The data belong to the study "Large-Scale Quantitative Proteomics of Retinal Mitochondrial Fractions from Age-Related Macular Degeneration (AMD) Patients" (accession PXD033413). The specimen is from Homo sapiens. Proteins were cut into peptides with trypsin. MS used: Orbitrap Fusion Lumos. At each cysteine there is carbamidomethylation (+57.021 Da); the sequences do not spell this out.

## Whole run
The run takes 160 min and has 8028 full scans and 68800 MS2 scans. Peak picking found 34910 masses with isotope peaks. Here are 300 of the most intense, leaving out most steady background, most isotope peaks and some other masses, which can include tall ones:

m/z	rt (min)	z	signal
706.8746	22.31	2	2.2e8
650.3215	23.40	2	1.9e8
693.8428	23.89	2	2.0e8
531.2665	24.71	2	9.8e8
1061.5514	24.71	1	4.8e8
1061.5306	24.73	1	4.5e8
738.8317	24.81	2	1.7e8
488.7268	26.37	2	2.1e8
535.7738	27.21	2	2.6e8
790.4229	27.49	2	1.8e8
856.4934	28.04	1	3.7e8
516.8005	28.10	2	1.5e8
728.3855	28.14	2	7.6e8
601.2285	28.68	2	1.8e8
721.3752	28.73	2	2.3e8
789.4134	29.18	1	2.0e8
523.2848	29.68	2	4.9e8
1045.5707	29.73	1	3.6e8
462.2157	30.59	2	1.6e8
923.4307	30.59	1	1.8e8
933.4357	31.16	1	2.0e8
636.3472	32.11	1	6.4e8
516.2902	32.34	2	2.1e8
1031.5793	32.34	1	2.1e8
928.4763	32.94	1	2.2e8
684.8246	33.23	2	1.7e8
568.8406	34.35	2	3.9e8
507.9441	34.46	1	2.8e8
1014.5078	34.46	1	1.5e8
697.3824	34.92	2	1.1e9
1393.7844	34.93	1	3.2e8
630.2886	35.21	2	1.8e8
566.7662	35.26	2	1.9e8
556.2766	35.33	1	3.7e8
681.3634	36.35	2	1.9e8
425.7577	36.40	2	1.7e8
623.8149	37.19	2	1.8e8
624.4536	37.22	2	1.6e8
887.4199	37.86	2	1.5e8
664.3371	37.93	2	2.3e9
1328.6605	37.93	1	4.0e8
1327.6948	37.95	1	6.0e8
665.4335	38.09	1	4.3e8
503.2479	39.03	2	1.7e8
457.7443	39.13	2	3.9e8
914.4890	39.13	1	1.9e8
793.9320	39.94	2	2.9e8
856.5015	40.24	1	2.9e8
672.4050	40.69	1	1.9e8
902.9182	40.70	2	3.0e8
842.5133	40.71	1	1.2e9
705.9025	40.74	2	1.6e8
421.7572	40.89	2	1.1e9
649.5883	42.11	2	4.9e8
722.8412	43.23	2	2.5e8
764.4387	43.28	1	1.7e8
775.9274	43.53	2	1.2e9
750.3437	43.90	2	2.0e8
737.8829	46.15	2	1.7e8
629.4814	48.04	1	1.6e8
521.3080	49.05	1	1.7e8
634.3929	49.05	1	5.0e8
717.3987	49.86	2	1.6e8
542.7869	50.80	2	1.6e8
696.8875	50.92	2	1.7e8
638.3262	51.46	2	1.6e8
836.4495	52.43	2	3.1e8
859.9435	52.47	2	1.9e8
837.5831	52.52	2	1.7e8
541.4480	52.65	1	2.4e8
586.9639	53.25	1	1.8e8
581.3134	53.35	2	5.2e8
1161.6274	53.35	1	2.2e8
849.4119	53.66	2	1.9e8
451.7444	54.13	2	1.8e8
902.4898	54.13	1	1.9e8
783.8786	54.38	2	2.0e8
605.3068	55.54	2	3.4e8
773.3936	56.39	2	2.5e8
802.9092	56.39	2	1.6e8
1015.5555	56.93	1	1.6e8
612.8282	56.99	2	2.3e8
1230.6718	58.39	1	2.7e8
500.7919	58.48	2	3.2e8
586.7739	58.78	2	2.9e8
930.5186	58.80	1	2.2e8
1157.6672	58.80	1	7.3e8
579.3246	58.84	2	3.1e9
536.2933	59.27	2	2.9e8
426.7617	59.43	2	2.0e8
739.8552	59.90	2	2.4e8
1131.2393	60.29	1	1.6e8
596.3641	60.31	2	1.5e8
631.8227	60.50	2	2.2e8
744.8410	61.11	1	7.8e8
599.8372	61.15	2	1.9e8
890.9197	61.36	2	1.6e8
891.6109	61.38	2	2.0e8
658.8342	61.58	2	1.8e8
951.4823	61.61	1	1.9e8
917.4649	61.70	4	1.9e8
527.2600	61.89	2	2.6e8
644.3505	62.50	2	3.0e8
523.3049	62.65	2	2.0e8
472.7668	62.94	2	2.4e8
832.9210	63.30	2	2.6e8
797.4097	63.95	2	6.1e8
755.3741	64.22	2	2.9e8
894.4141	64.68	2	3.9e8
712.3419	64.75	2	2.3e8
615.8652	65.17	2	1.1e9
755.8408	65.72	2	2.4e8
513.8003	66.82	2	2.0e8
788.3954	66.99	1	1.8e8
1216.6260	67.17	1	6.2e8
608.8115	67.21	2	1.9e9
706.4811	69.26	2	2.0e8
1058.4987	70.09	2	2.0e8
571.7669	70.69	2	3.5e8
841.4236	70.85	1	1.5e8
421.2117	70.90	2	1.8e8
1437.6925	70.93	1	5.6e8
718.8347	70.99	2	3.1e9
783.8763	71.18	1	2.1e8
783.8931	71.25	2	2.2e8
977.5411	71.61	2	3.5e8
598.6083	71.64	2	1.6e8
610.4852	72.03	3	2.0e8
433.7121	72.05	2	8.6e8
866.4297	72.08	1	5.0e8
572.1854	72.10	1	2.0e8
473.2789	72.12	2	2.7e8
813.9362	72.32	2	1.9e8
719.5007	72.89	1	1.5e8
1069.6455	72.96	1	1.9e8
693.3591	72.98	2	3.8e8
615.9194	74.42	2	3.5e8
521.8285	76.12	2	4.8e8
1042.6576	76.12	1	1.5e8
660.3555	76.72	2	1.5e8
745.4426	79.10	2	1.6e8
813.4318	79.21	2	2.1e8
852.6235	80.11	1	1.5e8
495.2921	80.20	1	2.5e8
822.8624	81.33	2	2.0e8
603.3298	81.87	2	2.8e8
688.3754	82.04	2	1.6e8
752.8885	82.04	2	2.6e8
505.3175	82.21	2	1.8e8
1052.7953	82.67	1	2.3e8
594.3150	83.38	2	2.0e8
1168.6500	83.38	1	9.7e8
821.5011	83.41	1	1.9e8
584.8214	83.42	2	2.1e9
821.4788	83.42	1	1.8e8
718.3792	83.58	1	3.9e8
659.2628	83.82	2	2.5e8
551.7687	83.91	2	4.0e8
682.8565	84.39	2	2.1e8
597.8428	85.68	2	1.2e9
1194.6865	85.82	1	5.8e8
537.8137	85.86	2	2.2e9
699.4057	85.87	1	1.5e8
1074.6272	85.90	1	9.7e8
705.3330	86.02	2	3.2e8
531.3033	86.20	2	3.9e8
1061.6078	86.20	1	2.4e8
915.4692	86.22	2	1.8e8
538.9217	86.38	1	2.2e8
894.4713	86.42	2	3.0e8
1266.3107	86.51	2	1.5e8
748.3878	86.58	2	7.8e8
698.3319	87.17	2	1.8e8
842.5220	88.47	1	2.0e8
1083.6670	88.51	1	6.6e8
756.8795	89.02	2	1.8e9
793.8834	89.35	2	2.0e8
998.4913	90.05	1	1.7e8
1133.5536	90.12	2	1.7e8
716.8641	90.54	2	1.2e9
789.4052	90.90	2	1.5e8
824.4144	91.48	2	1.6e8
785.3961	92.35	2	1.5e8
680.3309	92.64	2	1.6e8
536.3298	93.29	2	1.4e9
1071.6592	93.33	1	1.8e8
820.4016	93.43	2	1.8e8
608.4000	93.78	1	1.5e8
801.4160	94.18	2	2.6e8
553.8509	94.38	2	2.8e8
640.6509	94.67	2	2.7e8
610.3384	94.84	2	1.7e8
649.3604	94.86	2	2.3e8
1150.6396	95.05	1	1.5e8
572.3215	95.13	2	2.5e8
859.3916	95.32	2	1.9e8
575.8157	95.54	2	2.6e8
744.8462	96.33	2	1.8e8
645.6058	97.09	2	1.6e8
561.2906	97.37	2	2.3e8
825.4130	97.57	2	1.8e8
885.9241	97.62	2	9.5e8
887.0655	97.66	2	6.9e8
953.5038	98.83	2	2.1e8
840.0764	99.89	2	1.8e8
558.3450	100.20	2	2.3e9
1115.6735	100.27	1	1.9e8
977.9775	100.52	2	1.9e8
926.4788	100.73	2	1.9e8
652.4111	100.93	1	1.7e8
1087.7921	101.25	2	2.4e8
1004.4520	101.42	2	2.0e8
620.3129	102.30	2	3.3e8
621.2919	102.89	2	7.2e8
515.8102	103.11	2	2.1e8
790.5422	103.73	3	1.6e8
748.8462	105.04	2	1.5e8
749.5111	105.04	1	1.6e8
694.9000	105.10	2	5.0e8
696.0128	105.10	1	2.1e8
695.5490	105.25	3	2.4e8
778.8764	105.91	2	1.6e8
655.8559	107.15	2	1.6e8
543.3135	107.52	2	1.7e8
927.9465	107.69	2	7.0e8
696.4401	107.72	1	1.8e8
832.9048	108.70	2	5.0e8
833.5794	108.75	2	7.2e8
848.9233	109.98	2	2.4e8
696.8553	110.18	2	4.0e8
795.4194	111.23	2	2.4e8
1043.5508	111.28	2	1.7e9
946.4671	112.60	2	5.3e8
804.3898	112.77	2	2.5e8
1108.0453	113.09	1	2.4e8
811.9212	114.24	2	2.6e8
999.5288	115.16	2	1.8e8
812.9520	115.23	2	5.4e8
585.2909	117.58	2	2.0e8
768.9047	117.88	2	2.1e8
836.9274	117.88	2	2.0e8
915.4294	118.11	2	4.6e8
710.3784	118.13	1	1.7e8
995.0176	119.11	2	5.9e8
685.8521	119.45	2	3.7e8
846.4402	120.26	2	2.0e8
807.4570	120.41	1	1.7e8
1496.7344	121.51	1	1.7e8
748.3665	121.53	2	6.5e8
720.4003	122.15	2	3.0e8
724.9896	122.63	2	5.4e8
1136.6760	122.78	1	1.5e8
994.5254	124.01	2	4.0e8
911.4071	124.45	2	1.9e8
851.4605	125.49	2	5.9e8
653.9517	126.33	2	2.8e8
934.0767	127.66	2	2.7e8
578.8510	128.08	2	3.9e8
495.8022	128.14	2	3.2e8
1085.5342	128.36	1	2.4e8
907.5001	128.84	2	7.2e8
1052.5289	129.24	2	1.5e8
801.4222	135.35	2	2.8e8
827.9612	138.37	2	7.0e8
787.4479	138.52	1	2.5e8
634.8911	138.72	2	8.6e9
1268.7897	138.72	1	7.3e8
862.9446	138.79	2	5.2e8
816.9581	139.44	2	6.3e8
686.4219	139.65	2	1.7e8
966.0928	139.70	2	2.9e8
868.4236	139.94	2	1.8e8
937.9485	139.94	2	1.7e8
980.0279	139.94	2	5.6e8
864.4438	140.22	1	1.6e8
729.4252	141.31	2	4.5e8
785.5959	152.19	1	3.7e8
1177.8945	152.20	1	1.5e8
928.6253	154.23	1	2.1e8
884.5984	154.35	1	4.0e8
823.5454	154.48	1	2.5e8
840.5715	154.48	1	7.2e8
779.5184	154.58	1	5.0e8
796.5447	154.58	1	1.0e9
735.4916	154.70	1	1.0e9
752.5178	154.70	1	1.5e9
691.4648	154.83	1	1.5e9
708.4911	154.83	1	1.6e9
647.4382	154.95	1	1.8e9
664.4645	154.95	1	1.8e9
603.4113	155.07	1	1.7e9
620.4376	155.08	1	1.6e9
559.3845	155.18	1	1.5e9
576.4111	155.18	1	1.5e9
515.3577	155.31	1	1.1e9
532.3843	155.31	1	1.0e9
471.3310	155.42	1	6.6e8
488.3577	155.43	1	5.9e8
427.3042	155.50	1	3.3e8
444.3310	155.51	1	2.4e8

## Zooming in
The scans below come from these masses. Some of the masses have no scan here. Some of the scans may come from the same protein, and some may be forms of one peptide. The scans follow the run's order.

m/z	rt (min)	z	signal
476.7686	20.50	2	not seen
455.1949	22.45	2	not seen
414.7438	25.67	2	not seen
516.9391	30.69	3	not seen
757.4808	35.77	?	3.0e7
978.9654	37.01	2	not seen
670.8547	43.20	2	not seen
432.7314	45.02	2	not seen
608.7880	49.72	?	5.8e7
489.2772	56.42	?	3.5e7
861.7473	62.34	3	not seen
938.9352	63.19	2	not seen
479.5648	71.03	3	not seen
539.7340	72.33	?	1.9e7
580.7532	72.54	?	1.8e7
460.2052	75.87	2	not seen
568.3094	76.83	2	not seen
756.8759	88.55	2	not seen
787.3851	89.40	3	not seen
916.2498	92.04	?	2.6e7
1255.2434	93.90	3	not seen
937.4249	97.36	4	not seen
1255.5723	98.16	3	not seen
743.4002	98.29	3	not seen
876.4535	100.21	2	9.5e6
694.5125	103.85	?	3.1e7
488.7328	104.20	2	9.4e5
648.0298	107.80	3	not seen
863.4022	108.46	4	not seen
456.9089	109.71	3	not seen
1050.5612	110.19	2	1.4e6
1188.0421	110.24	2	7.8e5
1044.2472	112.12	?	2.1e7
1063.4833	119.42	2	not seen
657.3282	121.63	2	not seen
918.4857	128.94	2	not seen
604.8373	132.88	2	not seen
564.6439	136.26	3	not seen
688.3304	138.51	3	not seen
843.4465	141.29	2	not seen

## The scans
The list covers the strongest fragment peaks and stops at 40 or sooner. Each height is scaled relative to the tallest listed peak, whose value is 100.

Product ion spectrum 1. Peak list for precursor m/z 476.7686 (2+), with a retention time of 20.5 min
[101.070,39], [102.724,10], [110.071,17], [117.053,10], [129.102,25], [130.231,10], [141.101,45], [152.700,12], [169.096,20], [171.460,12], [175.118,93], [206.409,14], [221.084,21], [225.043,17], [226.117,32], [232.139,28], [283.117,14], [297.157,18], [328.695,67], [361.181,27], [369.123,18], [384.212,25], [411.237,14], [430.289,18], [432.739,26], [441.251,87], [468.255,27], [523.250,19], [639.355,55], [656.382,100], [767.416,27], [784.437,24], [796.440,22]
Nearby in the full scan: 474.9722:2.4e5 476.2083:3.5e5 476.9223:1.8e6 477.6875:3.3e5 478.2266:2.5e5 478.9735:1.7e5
Annotation: 175.118 -> y1, 430.289 -> y3, 656.382 -> y5, 328.695 -> y5^2+, 784.437 -> y6, 441.251 -> y7^2+, 169.096 -> b2, 297.157 -> b3, 523.250 -> b5, 639.355 -> y5-17, 767.416 -> y6-17, 384.212 -> y6-17^2+, 432.739 -> y7-17^2+, 141.101 -> a2, 468.255 -> p-17^2+, 226.117 -> int(PQ), 101.070 -> imm Q
ID: APQPEVRR - confident
From: Retinoid isomerohydrolase (RPE65, Q16518)

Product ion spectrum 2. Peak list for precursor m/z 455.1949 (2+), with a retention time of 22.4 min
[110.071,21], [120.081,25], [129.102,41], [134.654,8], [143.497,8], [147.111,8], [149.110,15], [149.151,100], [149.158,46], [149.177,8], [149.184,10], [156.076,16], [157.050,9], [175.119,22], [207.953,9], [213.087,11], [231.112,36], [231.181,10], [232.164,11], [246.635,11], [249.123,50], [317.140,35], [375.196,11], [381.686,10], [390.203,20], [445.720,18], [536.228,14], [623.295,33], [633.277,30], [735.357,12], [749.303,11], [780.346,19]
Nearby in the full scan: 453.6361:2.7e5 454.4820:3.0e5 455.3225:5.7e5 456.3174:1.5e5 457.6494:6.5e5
Annotation: 156.076 -> y1, 536.228 -> y4, 633.277 -> y5, 317.140 -> y5^2+, 780.346 -> y6, 249.123 -> a2, 110.071 -> imm H, 120.081 -> imm F
ID: EFPDQHH - leaning
From: NADH dehydrogenase [ubiquinone] 1 beta subcomplex subunit 6 (NDUFB6, O95139), if the peptide is right

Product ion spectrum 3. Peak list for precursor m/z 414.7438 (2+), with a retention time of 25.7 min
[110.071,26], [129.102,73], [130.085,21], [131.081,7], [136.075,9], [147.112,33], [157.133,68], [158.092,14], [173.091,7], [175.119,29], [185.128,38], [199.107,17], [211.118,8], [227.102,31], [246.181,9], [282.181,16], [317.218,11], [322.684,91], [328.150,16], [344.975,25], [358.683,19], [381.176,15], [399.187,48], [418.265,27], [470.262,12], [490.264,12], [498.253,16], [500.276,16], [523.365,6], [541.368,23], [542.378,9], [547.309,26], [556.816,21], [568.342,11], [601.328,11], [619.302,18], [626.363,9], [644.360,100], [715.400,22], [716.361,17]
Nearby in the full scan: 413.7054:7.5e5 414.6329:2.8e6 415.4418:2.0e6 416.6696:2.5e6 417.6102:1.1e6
Annotation: 147.112 -> y1, 246.181 -> y2, 317.218 -> y3, 418.265 -> y4, 547.309 -> y5, 644.360 -> y6, 322.684 -> y6^2+, 715.400 -> y7, 185.128 -> b2, 282.181 -> b3, 129.102 -> y1-18, 130.085 -> y1-17, 157.133 -> a2, 173.091 -> int(TA), 199.107 -> int(PE-28), 227.102 -> int(PE), 328.150 -> int(PET), 399.187 -> int(APET), 498.253 -> int(PETAV)
ID: IAPETAVK - confident
From: Mitochondrial adenyl nucleotide antiporter SLC25A24 (SLC25A24, Q6NUK1)

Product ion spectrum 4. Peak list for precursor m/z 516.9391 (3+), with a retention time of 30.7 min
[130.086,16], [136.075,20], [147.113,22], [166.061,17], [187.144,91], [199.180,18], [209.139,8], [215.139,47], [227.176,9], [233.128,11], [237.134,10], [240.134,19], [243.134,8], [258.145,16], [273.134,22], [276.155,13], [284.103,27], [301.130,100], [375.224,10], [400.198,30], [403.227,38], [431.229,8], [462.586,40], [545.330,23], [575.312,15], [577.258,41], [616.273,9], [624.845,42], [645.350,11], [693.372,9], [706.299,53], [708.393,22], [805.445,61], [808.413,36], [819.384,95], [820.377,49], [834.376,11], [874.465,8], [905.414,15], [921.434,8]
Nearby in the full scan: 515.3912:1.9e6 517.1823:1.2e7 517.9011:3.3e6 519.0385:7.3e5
Annotation: 147.113 -> y1, 276.155 -> y2, 375.224 -> y3, 545.330 -> y5, 708.393 -> y6, 805.445 -> y7, 403.227 -> y7^2+, 575.312 -> y10^2+, 624.845 -> y11^2+, 693.372 -> y12^2+, 462.586 -> y12^3+, 301.130 -> b2, 400.198 -> b3, 616.273 -> b5, 130.086 -> y1-17, 258.145 -> y2-18, 273.134 -> a2, 209.139 -> int(HV-28), 237.134 -> int(HV), 431.229 -> int(PYGI), 136.075 -> imm Y
ID: YHVSEKPYGIVEK - confident
From: NADH dehydrogenase [ubiquinone] 1 beta subcomplex subunit 6 (NDUFB6, O95139)

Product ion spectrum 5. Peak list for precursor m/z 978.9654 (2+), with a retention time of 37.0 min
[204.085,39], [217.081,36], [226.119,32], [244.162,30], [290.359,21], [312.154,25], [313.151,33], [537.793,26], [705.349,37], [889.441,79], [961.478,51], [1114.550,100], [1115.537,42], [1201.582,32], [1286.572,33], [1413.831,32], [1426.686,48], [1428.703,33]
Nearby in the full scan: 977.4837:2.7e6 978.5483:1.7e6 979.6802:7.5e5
Annotation: 244.162 -> y2, 705.349 -> y6, 889.441 -> y8, 1114.550 -> y10, 1201.582 -> y11, 1426.686 -> y13, 217.081 -> b2, 312.154 -> b3-18, 226.119 -> int(PQ), 313.151 -> int(PQS)
ID: DTLSNPQSPQPSPYNSPK - fairly confident
From: E3 ubiquitin-protein ligase NEDD4-like (NEDD4L, Q96PU5)

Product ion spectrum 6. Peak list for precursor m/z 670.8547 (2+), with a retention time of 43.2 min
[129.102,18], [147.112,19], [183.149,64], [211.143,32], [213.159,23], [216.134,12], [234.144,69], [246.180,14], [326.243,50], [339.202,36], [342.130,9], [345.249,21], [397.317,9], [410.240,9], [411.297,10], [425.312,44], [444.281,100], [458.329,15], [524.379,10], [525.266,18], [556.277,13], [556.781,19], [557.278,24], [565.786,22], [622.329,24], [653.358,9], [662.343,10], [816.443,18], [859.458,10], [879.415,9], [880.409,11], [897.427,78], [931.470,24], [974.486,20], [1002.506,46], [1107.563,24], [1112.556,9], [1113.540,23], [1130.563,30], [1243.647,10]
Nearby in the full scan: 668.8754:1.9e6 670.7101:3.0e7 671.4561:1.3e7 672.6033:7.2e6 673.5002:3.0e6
Annotation: 147.112 -> y1, 234.144 -> y2, 444.281 -> y4, 816.443 -> y7, 931.470 -> y8, 1002.506 -> y9, 1130.563 -> y10, 565.786 -> y10^2+, 1243.647 -> y11, 622.329 -> y11^2+, 211.143 -> b2, 339.202 -> b3, 410.240 -> b4, 525.266 -> b5, 653.358 -> b6, 897.427 -> b8, 1107.563 -> b10, 129.102 -> y1-18, 216.134 -> y2-18, 1112.556 -> y10-18, 1113.540 -> y10-17, 556.781 -> y10-18^2+, 557.278 -> y10-17^2+, 879.415 -> b8-18, 880.409 -> b8-17, 183.149 -> a2, 662.343 -> p-17^2+, 342.130 -> int(EDP)
ID: PLQADKEDPISK - confident
From: Retinoid isomerohydrolase (RPE65, Q16518)

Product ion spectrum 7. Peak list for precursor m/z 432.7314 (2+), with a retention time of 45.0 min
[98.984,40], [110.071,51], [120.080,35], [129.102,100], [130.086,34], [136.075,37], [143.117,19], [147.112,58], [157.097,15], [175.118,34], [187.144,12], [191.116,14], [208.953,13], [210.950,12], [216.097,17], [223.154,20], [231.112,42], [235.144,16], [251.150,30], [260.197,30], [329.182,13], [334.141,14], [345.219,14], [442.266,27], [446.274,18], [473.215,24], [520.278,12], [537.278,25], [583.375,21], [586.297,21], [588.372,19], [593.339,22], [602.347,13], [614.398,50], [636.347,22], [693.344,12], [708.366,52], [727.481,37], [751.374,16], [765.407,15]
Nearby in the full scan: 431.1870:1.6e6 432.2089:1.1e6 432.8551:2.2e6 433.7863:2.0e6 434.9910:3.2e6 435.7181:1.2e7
Annotation: 175.118 -> y1, 446.274 -> y4, 593.339 -> y5, 708.366 -> y6, 157.097 -> b2, 129.102 -> a2, 120.080 -> imm F
ID: GVDFTAVR - confident
From: Proton-coupled zinc antiporter SLC30A2 (SLC30A2, Q9BRI3)

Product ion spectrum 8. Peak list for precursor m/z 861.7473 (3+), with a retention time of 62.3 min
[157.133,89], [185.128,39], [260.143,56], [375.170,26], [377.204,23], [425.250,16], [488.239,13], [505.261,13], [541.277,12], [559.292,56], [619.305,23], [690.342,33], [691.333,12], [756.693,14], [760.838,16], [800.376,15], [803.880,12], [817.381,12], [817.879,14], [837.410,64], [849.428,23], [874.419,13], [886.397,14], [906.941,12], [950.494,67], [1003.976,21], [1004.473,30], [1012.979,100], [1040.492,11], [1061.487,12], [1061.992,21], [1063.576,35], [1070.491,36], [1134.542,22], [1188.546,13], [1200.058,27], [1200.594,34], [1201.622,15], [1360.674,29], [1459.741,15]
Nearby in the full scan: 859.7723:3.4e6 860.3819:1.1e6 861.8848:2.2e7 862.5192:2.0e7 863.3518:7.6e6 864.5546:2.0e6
Annotation: 377.204 -> y3, 505.261 -> y4, 619.305 -> y5, 690.342 -> y6, 837.410 -> y7, 950.494 -> y8, 1063.576 -> y9, 1360.674 -> y11, 1459.741 -> y12, 849.428 -> y14^2+, 906.941 -> y15^2+, 1012.979 -> y17^2+, 1070.491 -> y18^2+, 1134.542 -> y19^2+, 756.693 -> y19^3+, 1200.058 -> y20^2+, 800.376 -> y20^3+, 185.128 -> b2, 559.292 -> b5, 886.397 -> b8, 760.838 -> b13^2+, 817.381 -> b14^2+, 488.239 -> y4-17, 1003.976 -> y17-18^2+, 1004.473 -> y17-17^2+, 1061.487 -> y18-18^2+, 541.277 -> b5-18, 157.133 -> a2, 260.143 -> int(MK), 375.170 -> int(MKD), 817.879 -> b14^2+ M+1, 1061.992 -> y18-18^2+ M+1
ID: AIMKDPDDHTVCHLLFANQTEK - confident
From: NADH-cytochrome b5 reductase 3 (CYB5R3, P00387)

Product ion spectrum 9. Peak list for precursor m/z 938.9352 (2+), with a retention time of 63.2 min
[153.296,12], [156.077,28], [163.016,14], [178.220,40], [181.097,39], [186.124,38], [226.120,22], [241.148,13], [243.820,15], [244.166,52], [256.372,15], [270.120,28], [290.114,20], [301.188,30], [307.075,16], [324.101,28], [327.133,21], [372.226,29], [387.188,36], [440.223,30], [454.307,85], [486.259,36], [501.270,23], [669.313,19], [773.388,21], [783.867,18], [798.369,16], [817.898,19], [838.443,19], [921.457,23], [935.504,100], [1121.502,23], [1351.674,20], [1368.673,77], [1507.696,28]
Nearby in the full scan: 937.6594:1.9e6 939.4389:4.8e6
Annotation: 156.077 -> y1, 270.120 -> y2, 440.223 -> y4, 773.388 -> y7, 1368.673 -> y12, 324.101 -> b2
ID: YCGKPYTYAYGLGLNH - fairly confident
From: Retinoid isomerohydrolase (RPE65, Q16518)

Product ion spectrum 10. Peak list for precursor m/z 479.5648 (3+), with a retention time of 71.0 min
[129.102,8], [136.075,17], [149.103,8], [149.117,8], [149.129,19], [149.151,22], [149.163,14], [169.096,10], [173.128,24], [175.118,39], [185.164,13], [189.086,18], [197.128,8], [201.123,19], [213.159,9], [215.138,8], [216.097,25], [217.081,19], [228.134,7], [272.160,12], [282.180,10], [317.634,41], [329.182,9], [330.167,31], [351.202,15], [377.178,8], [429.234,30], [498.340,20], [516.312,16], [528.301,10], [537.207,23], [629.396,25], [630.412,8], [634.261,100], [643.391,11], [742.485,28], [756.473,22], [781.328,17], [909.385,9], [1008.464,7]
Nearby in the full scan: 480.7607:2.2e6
Annotation: 175.118 -> y1, 377.178 -> y3, 537.207 -> y4, 634.261 -> y5, 317.634 -> y5^2+, 781.328 -> y6, 909.385 -> y7, 1008.464 -> y8, 217.081 -> b2, 330.167 -> b3, 429.234 -> b4, 528.301 -> b5, 189.086 -> a2, 185.164 -> int(IV-28), 213.159 -> int(IV), 228.134 -> int(VQ)
ID: SEIVVQFPCSDR - confident
From: Retinoid isomerohydrolase (RPE65, Q16518)
Another precursor seems to contribute: SQLLILDR, 2+, precursor 479.29. Ions: 216.097 -> b2, 329.182 -> b3, 516.312 -> y4, 629.396 -> y5, 742.485 -> y6

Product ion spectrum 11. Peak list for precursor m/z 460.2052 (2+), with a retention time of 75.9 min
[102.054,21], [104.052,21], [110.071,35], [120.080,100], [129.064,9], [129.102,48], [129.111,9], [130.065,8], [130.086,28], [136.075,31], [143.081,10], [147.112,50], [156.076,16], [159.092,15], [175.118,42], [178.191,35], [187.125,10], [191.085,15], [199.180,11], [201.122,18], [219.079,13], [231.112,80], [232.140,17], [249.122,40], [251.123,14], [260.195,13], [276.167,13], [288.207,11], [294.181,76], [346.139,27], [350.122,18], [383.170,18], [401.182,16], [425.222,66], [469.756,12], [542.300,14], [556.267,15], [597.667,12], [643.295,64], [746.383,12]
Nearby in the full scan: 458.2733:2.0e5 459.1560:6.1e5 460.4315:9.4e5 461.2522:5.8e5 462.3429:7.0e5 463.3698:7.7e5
Annotation: 147.112 -> y1, 294.181 -> y2, 425.222 -> y3, 556.267 -> y4, 643.295 -> y5, 129.102 -> y1-18, 130.086 -> y1-17, 346.139 -> b3-18, 102.054 -> a1, 249.122 -> a2, 191.085 -> int(SM-28), 219.079 -> int(SM), 350.122 -> int(SMM), 104.052 -> imm M, 120.080 -> imm F
ID: EFSMMFK - confident
From: Spectrin alpha chain, non-erythrocytic 1 (SPTAN1, Q13813)

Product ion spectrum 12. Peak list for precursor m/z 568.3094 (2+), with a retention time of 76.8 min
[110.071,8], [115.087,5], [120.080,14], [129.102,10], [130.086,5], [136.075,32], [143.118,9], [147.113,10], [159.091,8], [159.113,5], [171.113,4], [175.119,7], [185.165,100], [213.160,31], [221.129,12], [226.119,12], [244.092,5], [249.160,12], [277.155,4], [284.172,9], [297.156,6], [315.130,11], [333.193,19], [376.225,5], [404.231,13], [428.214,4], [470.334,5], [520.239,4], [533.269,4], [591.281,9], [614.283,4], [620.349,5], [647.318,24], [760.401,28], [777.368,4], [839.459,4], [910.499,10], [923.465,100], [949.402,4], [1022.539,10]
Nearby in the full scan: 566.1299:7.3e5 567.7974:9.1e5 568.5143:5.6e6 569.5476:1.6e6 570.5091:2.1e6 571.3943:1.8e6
Annotation: 147.113 -> y1, 333.193 -> y2, 404.231 -> y3, 533.269 -> y4, 647.318 -> y5, 760.401 -> y6, 923.465 -> y7, 1022.539 -> y8, 213.160 -> b2, 376.225 -> b3, 129.102 -> y1-18, 130.086 -> y1-17, 185.165 -> a2, 244.092 -> int(NE), 249.160 -> int(YL-28), 277.155 -> int(YL), 315.130 -> int(NEA), 428.214 -> int(LNEA), 520.239 -> int(YLNE), 136.075 -> imm Y, 159.091 -> imm W
ID: LVYLNEAWK - confident
From: Vitamin K epoxide reductase complex subunit 1-like protein 1 (VKORC1L1, Q8N0U8)

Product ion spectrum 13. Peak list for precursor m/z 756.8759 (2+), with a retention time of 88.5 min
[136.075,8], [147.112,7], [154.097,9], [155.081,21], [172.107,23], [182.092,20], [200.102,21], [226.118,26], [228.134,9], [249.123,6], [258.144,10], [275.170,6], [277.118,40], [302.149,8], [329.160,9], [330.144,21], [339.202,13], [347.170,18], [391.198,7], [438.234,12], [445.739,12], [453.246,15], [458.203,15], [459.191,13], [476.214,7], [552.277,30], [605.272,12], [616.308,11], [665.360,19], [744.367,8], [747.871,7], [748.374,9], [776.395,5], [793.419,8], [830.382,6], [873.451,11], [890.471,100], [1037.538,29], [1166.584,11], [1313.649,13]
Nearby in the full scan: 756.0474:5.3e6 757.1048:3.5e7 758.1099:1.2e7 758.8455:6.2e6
Annotation: 147.112 -> y1, 275.170 -> y2, 438.234 -> y3, 552.277 -> y4, 665.360 -> y5, 793.419 -> y6, 890.471 -> y7, 445.739 -> y7^2+, 1037.538 -> y8, 1166.584 -> y9, 1313.649 -> y10, 200.102 -> b2, 347.170 -> b3, 476.214 -> b4, 258.144 -> y2-17, 776.395 -> y6-17, 873.451 -> y7-17, 182.092 -> b2-18, 329.160 -> b3-18, 330.144 -> b3-17, 458.203 -> b4-18, 459.191 -> b4-17, 605.272 -> b5-18, 830.382 -> b7-18, 172.107 -> a2, 747.871 -> p-18^2+, 226.118 -> int(PQ), 228.134 -> int(IN), 249.123 -> int(FE-28), 277.118 -> int(FE), 339.202 -> int(PQI), 391.198 -> int(INY), 453.246 -> int(PQIN), 616.308 -> int(PQINY), 744.367 -> int(PQINYQ), 136.075 -> imm Y, 748.374 -> p-18^2+ M+1
ID: QAFEFPQINYQK - confident
From: Retinoid isomerohydrolase (RPE65, Q16518)

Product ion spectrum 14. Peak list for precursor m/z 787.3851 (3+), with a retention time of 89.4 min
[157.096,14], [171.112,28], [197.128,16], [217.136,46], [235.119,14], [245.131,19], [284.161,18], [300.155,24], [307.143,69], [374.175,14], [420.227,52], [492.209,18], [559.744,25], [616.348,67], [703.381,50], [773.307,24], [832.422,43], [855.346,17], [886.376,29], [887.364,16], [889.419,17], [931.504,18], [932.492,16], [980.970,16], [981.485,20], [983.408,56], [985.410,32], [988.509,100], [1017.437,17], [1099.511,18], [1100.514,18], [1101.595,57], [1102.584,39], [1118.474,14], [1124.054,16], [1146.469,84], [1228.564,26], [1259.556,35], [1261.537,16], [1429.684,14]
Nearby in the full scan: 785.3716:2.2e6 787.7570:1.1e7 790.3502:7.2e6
Annotation: 307.143 -> y2, 420.227 -> y3, 616.348 -> y5, 703.381 -> y6, 832.422 -> y7, 988.509 -> y9, 1101.595 -> y10, 245.131 -> b2, 374.175 -> b3, 855.346 -> b7, 983.408 -> b8, 492.209 -> b8^2+, 1146.469 -> b9, 1259.556 -> b10, 217.136 -> a2, 1118.474 -> a9, 157.096 -> int(GV), 171.112 -> int(LG), 197.128 -> int(PV), 235.119 -> int(PH), 284.161 -> int(SPV), 773.307 -> int(PHSCQY)
ID: MLEPHSCQYILGVESPVICK - confident
From: Endoplasmic reticulum lectin 1 (ERLEC1, Q96DZ1)

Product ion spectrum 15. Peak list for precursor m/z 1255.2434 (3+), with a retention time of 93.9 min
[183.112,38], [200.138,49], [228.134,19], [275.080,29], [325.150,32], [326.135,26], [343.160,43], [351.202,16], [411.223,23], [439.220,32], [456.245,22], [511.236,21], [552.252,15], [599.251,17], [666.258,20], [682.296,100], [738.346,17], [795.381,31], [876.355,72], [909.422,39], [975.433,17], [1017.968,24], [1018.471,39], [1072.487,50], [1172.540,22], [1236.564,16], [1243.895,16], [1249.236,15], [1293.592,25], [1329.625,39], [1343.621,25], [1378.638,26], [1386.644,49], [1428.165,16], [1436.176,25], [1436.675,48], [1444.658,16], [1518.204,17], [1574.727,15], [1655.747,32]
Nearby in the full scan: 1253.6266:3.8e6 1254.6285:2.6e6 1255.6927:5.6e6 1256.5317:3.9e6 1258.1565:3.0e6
Annotation: 351.202 -> y3, 511.236 -> y4, 682.296 -> y6, 795.381 -> y7, 909.422 -> y8, 1072.487 -> y9, 1329.625 -> y12, 1444.658 -> y13, 1017.968 -> y18^2+, 1172.540 -> y21^2+, 1236.564 -> y23^2+, 1293.592 -> y24^2+, 1386.644 -> y26^2+, 1436.176 -> y27^2+, 1574.727 -> y29^2+, 228.134 -> b2, 343.160 -> b3, 456.245 -> b4, 1428.165 -> b26^2+, 325.150 -> b3-18, 326.135 -> b3-17, 439.220 -> b4-17, 599.251 -> b5-17, 876.355 -> b7-17, 200.138 -> a2, 1249.236 -> p-18^3+, 275.080 -> int(CN), 1018.471 -> y18^2+ M+1, 1436.675 -> y27^2+ M+1
ID: QVDLCNYVSVNGATAHPHIENDGTVYNIGNCFGK - confident
From: Retinoid isomerohydrolase (RPE65, Q16518)

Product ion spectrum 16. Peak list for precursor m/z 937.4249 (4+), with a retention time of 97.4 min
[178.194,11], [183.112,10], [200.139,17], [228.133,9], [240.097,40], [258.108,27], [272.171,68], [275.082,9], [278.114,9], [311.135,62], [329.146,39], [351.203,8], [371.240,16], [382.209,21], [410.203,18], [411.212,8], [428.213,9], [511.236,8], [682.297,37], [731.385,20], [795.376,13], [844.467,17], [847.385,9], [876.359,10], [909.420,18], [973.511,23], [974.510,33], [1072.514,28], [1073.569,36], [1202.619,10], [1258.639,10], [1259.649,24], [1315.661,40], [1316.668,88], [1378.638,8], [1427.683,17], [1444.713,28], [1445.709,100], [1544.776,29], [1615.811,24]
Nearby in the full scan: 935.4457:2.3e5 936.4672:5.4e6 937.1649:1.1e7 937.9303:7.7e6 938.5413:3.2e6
Annotation: 351.203 -> y3, 511.236 -> y4, 682.297 -> y6, 795.376 -> y7, 909.420 -> y8, 1427.683 -> y27^2+, 228.133 -> b2, 876.359 -> b7-17, 200.139 -> a2
ID: QVDLCNYVSVNGATAHPHIEN[Ammonia-loss]DGTVYNIGNCFGK - doubtful; QVDLCNYVSVN[Ammonia-loss]GATAHPHIENDGTVYNIGNCFGK - doubtful; QVDLCN[Ammonia-loss]YVSVNGATAHPHIENDGTVYNIGNCFGK - doubtful
Same sequence; the site is what is uncertain.
From: Retinoid isomerohydrolase (RPE65, Q16518), if the peptide is right

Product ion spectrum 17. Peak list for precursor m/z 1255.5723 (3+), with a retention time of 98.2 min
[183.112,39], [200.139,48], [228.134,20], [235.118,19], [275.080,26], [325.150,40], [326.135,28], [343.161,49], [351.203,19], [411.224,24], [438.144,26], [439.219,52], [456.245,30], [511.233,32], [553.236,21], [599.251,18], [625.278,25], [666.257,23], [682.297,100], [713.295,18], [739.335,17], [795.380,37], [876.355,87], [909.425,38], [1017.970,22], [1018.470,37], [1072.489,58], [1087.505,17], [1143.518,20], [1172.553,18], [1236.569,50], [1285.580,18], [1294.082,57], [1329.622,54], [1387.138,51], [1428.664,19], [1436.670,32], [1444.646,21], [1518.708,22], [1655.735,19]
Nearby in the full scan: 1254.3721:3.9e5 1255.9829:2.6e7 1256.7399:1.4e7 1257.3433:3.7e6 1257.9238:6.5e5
Compared with scan 15, the neutral mass is about 0.99 Da heavier. Shared peaks include scan 15's y7, y8, y9, y12, y13, y18^2+, y21^2+ and y23^2+. Moved by the same mass, divided by the ion's charge: that scan's y24^2+ to 1294.082, y26^2+ to 1387.138, y27^2+ to 1436.670.
Annotation: 351.203 -> y3, 511.233 -> y4, 625.278 -> y5, 682.297 -> y6, 795.380 -> y7, 909.425 -> y8, 1072.489 -> y9, 1329.622 -> y12, 1444.646 -> y13, 1017.970 -> y18^2+, 1172.553 -> y21^2+, 1236.569 -> y23^2+, 1294.082 -> y24^2+, 1387.138 -> y26^2+, 1436.670 -> y27^2+, 228.134 -> b2, 343.161 -> b3, 456.245 -> b4, 1285.580 -> y24-17^2+, 325.150 -> b3-18, 326.135 -> b3-17, 439.219 -> b4-17, 599.251 -> b5-17, 713.295 -> b6-17, 876.355 -> b7-17, 200.139 -> a2, 235.118 -> int(HP), 275.080 -> int(CN), 438.144 -> int(CNY), 1018.470 -> y18^2+ M+1
ID: QVDLCNYVSVN[Deamidated]GATAHPHIENDGTVYNIGNCFGK - confident
From: Retinoid isomerohydrolase (RPE65, Q16518)

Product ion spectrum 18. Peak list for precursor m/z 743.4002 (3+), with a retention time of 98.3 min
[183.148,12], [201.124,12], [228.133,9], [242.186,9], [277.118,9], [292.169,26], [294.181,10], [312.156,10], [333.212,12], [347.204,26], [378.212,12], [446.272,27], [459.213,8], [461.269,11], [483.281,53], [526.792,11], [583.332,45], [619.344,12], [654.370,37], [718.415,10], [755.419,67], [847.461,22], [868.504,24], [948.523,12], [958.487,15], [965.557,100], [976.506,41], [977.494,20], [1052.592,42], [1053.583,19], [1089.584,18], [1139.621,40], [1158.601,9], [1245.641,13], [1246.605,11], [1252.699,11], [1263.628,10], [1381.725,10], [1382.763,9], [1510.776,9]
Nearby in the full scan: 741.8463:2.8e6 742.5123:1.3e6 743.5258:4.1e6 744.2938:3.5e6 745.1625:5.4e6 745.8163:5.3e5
Annotation: 347.204 -> y3, 446.272 -> y4, 583.332 -> y5, 292.169 -> y5^2+, 654.370 -> y6, 755.419 -> y7, 378.212 -> y7^2+, 868.504 -> y8, 965.557 -> y9, 483.281 -> y9^2+, 1052.592 -> y10, 526.792 -> y10^2+, 1139.621 -> y11, 1252.699 -> y12, 1381.725 -> y13, 1510.776 -> y14, 242.186 -> b2, 619.344 -> b5, 718.415 -> b6, 847.461 -> b7, 976.506 -> b8, 1089.584 -> b9, 1263.628 -> b11, 948.523 -> y9-17, 958.487 -> b8-18, 1158.601 -> b10-18, 1245.641 -> b11-18, 1246.605 -> b11-17, 201.124 -> int(TV), 277.118 -> int(FE), 459.213 -> int(ETVE)
ID: KLFETVEELSSPLTAHVTGR[Methyl] - fairly confident
From: Retinoid isomerohydrolase (RPE65, Q16518)

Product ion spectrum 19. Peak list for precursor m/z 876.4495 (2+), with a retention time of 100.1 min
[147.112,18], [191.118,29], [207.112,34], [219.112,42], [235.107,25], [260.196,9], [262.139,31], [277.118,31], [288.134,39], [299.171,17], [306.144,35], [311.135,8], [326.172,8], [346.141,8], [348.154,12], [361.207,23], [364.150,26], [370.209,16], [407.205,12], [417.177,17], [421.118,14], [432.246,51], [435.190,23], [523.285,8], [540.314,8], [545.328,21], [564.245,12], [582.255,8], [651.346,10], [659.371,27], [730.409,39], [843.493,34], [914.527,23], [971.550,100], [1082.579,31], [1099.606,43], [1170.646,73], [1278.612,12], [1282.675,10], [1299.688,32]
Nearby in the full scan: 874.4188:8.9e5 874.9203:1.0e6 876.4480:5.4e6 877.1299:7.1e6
Annotation: 147.112 -> y1, 262.139 -> y2, 361.207 -> y3, 432.246 -> y4, 545.328 -> y5, 659.371 -> y6, 730.409 -> y7, 843.493 -> y8, 914.527 -> y9, 971.550 -> y10, 1099.606 -> y11, 1170.646 -> y12, 1299.688 -> y13, 219.112 -> b2, 306.144 -> b3, 582.255 -> b5, 1082.579 -> y11-17, 288.134 -> b3-18, 564.245 -> b5-18, 191.118 -> a2, 207.112 -> int(SF-28), 235.107 -> int(SF), 277.118 -> int(FE), 299.171 -> int(LAN), 346.141 -> int(SFE-18), 348.154 -> int(FEA), 364.150 -> int(SFE), 370.209 -> int(QGAL)
ID: FASFEAQGALANIAVDK - confident
From: HLA class II histocompatibility antigen, DR alpha chain (HLA-DRA, P01903)

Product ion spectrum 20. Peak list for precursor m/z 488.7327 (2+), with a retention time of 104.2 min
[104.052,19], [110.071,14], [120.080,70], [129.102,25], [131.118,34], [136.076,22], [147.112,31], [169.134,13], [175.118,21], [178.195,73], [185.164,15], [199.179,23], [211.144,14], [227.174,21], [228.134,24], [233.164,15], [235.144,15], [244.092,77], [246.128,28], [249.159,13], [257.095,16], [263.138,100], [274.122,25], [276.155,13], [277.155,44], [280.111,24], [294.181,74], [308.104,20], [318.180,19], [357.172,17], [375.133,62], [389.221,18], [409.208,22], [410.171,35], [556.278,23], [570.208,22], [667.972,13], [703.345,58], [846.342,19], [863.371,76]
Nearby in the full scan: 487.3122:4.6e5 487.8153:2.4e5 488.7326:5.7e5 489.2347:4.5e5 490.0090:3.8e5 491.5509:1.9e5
Annotation: 147.112 -> y1, 294.181 -> y2, 409.208 -> y3, 556.278 -> y4, 703.345 -> y5, 863.371 -> y6, 274.122 -> b2, 129.102 -> y1-18, 277.155 -> y2-17, 846.342 -> y6-17, 246.128 -> a2, 410.171 -> int(FFD), 120.080 -> imm F
ID: ICFFDFK - confident
From: Delta(14)-sterol reductase TM7SF2 (TM7SF2, O76062)

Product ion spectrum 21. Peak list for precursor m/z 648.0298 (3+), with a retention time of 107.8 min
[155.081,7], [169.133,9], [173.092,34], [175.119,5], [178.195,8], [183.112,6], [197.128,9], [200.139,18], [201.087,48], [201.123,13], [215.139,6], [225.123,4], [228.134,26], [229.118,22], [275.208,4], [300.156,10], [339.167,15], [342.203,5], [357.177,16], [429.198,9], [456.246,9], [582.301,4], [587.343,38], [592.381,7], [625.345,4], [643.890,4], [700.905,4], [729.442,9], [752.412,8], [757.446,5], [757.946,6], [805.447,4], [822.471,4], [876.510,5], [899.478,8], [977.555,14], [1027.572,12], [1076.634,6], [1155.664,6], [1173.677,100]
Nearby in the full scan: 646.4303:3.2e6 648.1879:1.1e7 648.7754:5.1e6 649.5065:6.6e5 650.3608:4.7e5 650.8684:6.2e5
Annotation: 275.208 -> y2, 592.381 -> y5, 729.442 -> y6, 876.510 -> y7, 977.555 -> y8, 1076.634 -> y9, 1173.677 -> y10, 587.343 -> y10^2+, 643.890 -> y11^2+, 700.905 -> y12^2+, 757.446 -> y13^2+, 201.087 -> b2, 300.156 -> b3, 429.198 -> b4, 1155.664 -> y10-18, 173.092 -> a2, 169.133 -> int(PV-28), 183.112 -> int(VT-18), 197.128 -> int(PV), 200.139 -> int(IN-28), 201.123 -> int(VT), 228.134 -> int(IN), 229.118 -> int(EV), 339.167 -> int(EIN-18), 342.203 -> int(VEI), 357.177 -> int(EIN), 456.246 -> int(VEIN), 582.301 -> int(PVTFH), 757.946 -> y13^2+ M+1
ID: AEVEINIPVTFHGLFKK - confident
From: Retinoid isomerohydrolase (RPE65, Q16518)

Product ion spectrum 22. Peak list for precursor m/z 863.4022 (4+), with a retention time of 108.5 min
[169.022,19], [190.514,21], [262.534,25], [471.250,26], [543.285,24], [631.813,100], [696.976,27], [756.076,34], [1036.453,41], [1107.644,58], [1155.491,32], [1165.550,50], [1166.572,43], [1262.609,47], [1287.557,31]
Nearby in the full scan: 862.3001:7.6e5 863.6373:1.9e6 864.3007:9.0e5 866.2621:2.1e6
Annotation: 1165.550 -> y9, 1262.609 -> y10, 631.813 -> y10^2+, 1155.491 -> b11, 1036.453 -> b19-18^2+
ID: SSEHINEGETAMLVCKSESVPPVTDWAWYK - tentative
From: Basigin (BSG, P35613), if the peptide is right

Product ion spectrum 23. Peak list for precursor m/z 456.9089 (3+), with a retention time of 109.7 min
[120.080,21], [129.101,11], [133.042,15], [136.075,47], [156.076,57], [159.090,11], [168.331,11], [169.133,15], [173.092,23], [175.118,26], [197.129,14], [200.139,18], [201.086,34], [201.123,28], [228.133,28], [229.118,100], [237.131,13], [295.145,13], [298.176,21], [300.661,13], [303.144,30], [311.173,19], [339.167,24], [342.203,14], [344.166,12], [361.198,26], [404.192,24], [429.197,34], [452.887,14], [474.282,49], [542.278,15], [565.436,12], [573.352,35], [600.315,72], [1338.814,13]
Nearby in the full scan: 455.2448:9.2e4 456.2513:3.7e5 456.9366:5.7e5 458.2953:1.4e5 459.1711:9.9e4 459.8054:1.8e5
Relative to scan 21, this peptide measures about 573.36 Da lighter. Recurring here: scan 21's b2 and b4. Shifted by that mass, divided by the ion's charge: scan 21's y6 to 156.076 (y1 here), y7 to 303.144 (y2 here), y8 to 404.192 (y3 here), y10 to 600.315 (y5 here), y10^2+ to 300.661 (y5^2+ here).
Annotation: 156.076 -> y1, 303.144 -> y2, 404.192 -> y3, 600.315 -> y5, 300.661 -> y5^2+, 201.086 -> b2, 429.197 -> b4, 542.278 -> b5, 173.092 -> a2, 298.176 -> int(PVT), 342.203 -> int(VEI), 120.080 -> imm F
ID: AEVEINIPVTFH - confident
From: Retinoid isomerohydrolase (RPE65, Q16518)

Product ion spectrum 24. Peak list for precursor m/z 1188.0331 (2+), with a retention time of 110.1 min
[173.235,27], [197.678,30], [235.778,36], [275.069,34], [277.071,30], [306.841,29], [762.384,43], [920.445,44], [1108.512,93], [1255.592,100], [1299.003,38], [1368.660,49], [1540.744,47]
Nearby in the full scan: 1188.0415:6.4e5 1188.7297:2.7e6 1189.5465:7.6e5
Annotation: 762.384 -> y7, 920.445 -> y9, 1108.512 -> y11, 1255.592 -> y12, 1368.660 -> y13, 1540.744 -> y15
ID: GEADLFDSGDIFSTGTGSQSVER - fairly confident
From: WASH complex subunit 2C (WASHC2C, Q9Y4E1) (or a close relative)

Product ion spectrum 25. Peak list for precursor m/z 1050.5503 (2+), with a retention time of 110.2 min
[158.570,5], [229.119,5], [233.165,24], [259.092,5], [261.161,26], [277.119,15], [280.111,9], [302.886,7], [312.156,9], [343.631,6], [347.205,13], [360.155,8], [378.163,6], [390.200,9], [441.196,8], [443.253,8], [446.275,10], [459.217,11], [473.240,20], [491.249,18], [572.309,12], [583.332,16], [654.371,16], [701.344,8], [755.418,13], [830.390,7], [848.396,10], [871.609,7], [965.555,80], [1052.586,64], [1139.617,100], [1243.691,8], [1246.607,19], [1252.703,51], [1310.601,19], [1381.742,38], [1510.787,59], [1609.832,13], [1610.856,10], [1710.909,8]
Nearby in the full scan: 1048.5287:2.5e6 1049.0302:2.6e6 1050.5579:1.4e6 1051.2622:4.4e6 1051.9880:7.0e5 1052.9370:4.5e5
Relative to scan 18, the neutral mass is about 128.09 Da lighter. Recurring here: that scan's y6, y7, y9, y10, y11, y12, y13 and y14. Moved by the same mass: that scan's b5 to 491.249 (b4 here), b8 to 848.396 (b7 here).
Annotation: 347.205 -> y3, 446.275 -> y4, 583.332 -> y5, 654.371 -> y6, 755.418 -> y7, 965.555 -> y9, 1052.586 -> y10, 1139.617 -> y11, 1252.703 -> y12, 1381.742 -> y13, 1510.787 -> y14, 1710.909 -> y16, 261.161 -> b2, 390.200 -> b3, 491.249 -> b4, 848.396 -> b7, 473.240 -> b4-18, 572.309 -> b5-18, 701.344 -> b6-18, 830.390 -> b7-18, 233.165 -> a2, 229.119 -> int(VE), 259.092 -> int(EE), 277.119 -> int(FE)
ID: LFETVEELSSPLTAHVTGR[Methyl] - fairly confident
From: Retinoid isomerohydrolase (RPE65, Q16518)

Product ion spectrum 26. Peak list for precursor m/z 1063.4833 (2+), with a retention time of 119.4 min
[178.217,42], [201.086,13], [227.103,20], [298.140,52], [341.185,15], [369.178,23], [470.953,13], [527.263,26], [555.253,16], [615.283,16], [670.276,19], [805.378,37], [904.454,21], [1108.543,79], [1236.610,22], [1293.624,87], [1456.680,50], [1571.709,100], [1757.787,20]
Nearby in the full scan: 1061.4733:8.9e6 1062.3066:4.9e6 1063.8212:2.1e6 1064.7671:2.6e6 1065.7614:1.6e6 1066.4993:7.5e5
Annotation: 805.378 -> y6, 904.454 -> y7, 1108.543 -> y9, 1236.610 -> y10, 1293.624 -> y11, 1456.680 -> y12, 1571.709 -> y13, 1757.787 -> y14, 298.140 -> b3, 369.178 -> b4, 555.253 -> b5, 670.276 -> b6, 527.263 -> a5, 201.086 -> int(EA), 227.103 -> int(PE)
ID: APEAWDYGQGFVNE[Methyl]EMIR - doubtful; APEAWDYGQGFVNEE[Methyl]MIR - doubtful; APEAWDYGQGFVNEEMIR[Methyl] - doubtful
Same sequence; the site is what is uncertain.
From: NADH-cytochrome b5 reductase 3 (CYB5R3, P00387)

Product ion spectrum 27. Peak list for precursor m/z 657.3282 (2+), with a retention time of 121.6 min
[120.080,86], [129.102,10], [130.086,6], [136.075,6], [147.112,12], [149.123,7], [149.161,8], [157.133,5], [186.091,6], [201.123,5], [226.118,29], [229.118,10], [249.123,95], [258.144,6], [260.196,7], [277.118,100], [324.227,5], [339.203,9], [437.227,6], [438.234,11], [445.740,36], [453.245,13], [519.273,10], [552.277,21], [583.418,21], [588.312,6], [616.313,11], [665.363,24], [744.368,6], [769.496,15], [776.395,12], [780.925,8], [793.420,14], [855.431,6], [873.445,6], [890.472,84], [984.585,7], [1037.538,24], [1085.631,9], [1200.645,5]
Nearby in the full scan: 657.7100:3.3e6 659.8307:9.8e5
Against scan 13, the neutral mass is about 199.10 Da lighter. The peaks in common include scan 13's y1, y3, y4, y5, y6, y7, y7^2+ and y8. Shifted by that mass: scan 13's b4 to 277.118 (b2 here).
Annotation: 147.112 -> y1, 438.234 -> y3, 552.277 -> y4, 665.363 -> y5, 793.420 -> y6, 890.472 -> y7, 445.740 -> y7^2+, 1037.538 -> y8, 519.273 -> y8^2+, 277.118 -> b2, 129.102 -> y1-18, 130.086 -> y1-17, 258.144 -> y2-17, 776.395 -> y6-17, 873.445 -> y7-17, 437.227 -> y7-17^2+, 744.368 -> b6-18, 249.123 -> a2, 226.118 -> int(PQ), 339.203 -> int(PQI), 453.245 -> int(PQIN), 616.313 -> int(PQINY), 120.080 -> imm F, 136.075 -> imm Y
ID: FEFPQINYQK - confident
From: Retinoid isomerohydrolase (RPE65, Q16518)

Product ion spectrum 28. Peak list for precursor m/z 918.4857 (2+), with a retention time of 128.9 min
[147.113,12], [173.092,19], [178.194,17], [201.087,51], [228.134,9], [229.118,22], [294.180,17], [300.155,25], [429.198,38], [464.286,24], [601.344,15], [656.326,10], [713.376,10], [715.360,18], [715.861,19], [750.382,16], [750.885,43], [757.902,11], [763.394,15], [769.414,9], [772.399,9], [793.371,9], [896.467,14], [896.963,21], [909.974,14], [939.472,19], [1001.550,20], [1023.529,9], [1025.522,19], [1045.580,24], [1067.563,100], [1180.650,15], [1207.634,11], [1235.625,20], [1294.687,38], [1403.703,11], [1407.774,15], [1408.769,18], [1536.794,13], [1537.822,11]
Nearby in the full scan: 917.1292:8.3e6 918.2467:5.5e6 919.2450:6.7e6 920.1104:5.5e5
Annotation: no assignments
ID: no reliable match

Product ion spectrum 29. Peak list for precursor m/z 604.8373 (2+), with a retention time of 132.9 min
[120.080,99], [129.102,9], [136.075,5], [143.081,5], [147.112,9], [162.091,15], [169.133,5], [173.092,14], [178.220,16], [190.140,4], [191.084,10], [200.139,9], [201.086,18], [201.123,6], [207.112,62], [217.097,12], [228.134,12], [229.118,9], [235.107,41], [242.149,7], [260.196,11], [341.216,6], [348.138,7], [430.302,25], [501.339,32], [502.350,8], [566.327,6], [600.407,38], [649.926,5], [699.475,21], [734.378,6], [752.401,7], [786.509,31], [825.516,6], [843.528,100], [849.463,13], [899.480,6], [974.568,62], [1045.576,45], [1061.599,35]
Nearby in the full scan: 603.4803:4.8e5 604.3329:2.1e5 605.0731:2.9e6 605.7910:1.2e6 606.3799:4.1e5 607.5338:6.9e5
Annotation: 147.112 -> y1, 260.196 -> y2, 430.302 -> y4, 501.339 -> y5, 600.407 -> y6, 699.475 -> y7, 786.509 -> y8, 843.528 -> y9, 974.568 -> y10, 1061.599 -> y11, 235.107 -> b2, 129.102 -> y1-18, 825.516 -> y9-18, 217.097 -> b2-18, 348.138 -> b3-18, 207.112 -> a2, 228.134 -> int(VAG), 242.149 -> int(AGL), 341.216 -> int(VAGL), 120.080 -> imm F
ID: FSMGSVVAGLLK - confident
From: Complex I assembly factor ACAD9, mitochondrial (ACAD9, Q9H845)

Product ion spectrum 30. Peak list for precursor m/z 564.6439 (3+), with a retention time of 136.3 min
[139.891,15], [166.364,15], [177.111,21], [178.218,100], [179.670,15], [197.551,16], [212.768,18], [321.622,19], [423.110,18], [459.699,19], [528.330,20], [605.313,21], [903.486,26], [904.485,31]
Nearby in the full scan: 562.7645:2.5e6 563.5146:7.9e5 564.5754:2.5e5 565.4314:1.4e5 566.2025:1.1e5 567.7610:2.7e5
Annotation: 605.313 -> y5, 903.486 -> b9
ID: VSFLQITGGALEESLK - tentative
From: Transmembrane protein 135 (TMEM135, Q86UB9), if the peptide is right

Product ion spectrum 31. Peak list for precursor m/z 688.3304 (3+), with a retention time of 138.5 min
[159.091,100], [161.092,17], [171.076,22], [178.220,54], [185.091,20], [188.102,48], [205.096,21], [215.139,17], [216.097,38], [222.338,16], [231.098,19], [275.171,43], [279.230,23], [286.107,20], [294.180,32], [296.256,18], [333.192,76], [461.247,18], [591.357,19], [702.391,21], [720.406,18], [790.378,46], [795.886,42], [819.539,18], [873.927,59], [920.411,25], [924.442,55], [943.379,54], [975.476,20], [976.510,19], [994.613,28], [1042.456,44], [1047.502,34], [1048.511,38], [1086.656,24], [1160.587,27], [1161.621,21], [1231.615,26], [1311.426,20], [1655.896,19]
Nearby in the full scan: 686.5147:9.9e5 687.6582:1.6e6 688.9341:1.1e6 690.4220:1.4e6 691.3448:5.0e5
Annotation: 294.180 -> y2, 790.378 -> y6, 1047.502 -> y8, 1160.587 -> y9, 1231.615 -> y10, 795.886 -> y13^2+, 873.927 -> y15^2+, 924.442 -> y16^2+, 216.097 -> b2, 188.102 -> a2, 1048.511 -> y8 M+1
ID: NTTGVTEEALKEFSMMFK - fairly confident
From: Spectrin alpha chain, non-erythrocytic 1 (SPTAN1, Q13813)

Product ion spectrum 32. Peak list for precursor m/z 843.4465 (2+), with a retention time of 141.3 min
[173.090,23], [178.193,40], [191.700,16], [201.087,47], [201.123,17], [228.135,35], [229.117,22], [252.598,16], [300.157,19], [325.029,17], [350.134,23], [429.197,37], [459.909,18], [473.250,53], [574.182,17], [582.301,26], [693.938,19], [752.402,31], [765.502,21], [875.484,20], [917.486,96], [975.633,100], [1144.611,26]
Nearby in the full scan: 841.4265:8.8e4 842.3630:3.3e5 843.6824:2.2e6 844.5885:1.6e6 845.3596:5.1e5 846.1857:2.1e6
Relative to scan 21, this peptide measures about 256.19 Da lighter. Shared peaks include that scan's b2, b3 and b4. Moved by the same mass: scan 21's y6 to 473.250 (y4 here), y10 to 917.486 (y8 here).
Annotation: 473.250 -> y4, 917.486 -> y8, 1144.611 -> y10, 201.087 -> b2, 300.157 -> b3, 429.197 -> b4, 752.402 -> b14-17^2+, 173.090 -> a2, 201.123 -> int(VT), 228.135 -> int(IN), 229.117 -> int(EV), 582.301 -> int(PVTFH)
ID: AEVEINIPVTFHGLF - fairly confident
From: Retinoid isomerohydrolase (RPE65, Q16518)

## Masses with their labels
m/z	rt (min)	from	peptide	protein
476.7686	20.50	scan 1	APQPEVRR	RPE65
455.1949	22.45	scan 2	EFPDQHH (uncertain)	NDUFB6, if the peptide is right
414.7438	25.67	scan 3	IAPETAVK	SLC25A24
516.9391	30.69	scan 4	YHVSEKPYGIVEK	NDUFB6
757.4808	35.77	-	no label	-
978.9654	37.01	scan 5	DTLSNPQSPQPSPYNSPK	NEDD4L
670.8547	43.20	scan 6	PLQADKEDPISK	RPE65
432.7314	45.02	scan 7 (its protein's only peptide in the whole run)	GVDFTAVR	SLC30A2 (rests on one peptide)
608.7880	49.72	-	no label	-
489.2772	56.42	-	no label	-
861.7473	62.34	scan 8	AIMKDPDDHTVCHLLFANQTEK	CYB5R3
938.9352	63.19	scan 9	YCGKPYTYAYGLGLNH	RPE65
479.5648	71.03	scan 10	SEIVVQFPCSDR	RPE65
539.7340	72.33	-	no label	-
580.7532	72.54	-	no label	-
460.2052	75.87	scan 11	EFSMMFK	SPTAN1
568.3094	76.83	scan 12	LVYLNEAWK	VKORC1L1
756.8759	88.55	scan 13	QAFEFPQINYQK	RPE65
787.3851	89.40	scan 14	MLEPHSCQYILGVESPVICK	ERLEC1
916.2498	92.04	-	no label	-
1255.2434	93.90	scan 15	QVDLCNYVSVNGATAHPHIENDGTVYNIGNCFGK	RPE65
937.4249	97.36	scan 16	QVDLCNYVSVNGATAHPHIEN[Ammonia-loss]DGTVYNIGNCFGK (only a guess)	RPE65, if the peptide is right
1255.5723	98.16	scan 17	QVDLCNYVSVN[Deamidated]GATAHPHIENDGTVYNIGNCFGK	RPE65
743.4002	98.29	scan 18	KLFETVEELSSPLTAHVTGR[Methyl]	RPE65
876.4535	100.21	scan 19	FASFEAQGALANIAVDK	HLA-DRA
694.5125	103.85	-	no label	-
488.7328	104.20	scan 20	ICFFDFK	TM7SF2
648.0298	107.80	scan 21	AEVEINIPVTFHGLFKK	RPE65
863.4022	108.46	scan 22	SSEHINEGETAMLVCKSESVPPVTDWAWYK (uncertain)	BSG, if the peptide is right
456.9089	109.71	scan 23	AEVEINIPVTFH	RPE65
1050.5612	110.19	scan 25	LFETVEELSSPLTAHVTGR[Methyl]	RPE65
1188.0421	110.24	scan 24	GEADLFDSGDIFSTGTGSQSVER	WASHC2C (or a close relative)
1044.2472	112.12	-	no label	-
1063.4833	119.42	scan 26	APEAWDYGQGFVNE[Methyl]EMIR (site uncertain)	CYB5R3
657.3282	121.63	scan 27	FEFPQINYQK	RPE65
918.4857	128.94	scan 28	no label	-
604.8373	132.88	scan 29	FSMGSVVAGLLK	ACAD9
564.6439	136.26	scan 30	VSFLQITGGALEESLK (uncertain)	TMEM135, if the peptide is right
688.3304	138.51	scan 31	NTTGVTEEALKEFSMMFK	SPTAN1
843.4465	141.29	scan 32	AEVEINIPVTFHGLF	RPE65

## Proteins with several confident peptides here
- Scans 1, 6, 9, 10, 13, 15, 17, 18, 21, 23, 25, 27 and 32: 12 peptides of Retinoid isomerohydrolase (RPE65, Q16518). These scans cover residues 14-33, 165-198, 211-234, 360-367, 414-441 and 516-532 of its 533 residues. Scan 16 may belong here too.
- Scans 8 and 26: 2 peptides of NADH-cytochrome b5 reductase 3 (CYB5R3, P00387). These scans cover residues 193-214 and 242-259 of its 301 residues.
- Scans 11 and 31: 2 peptides of Spectrin alpha chain, non-erythrocytic 1 (SPTAN1, Q13813). These scans cover residues 2316-2333 of its 2472 residues.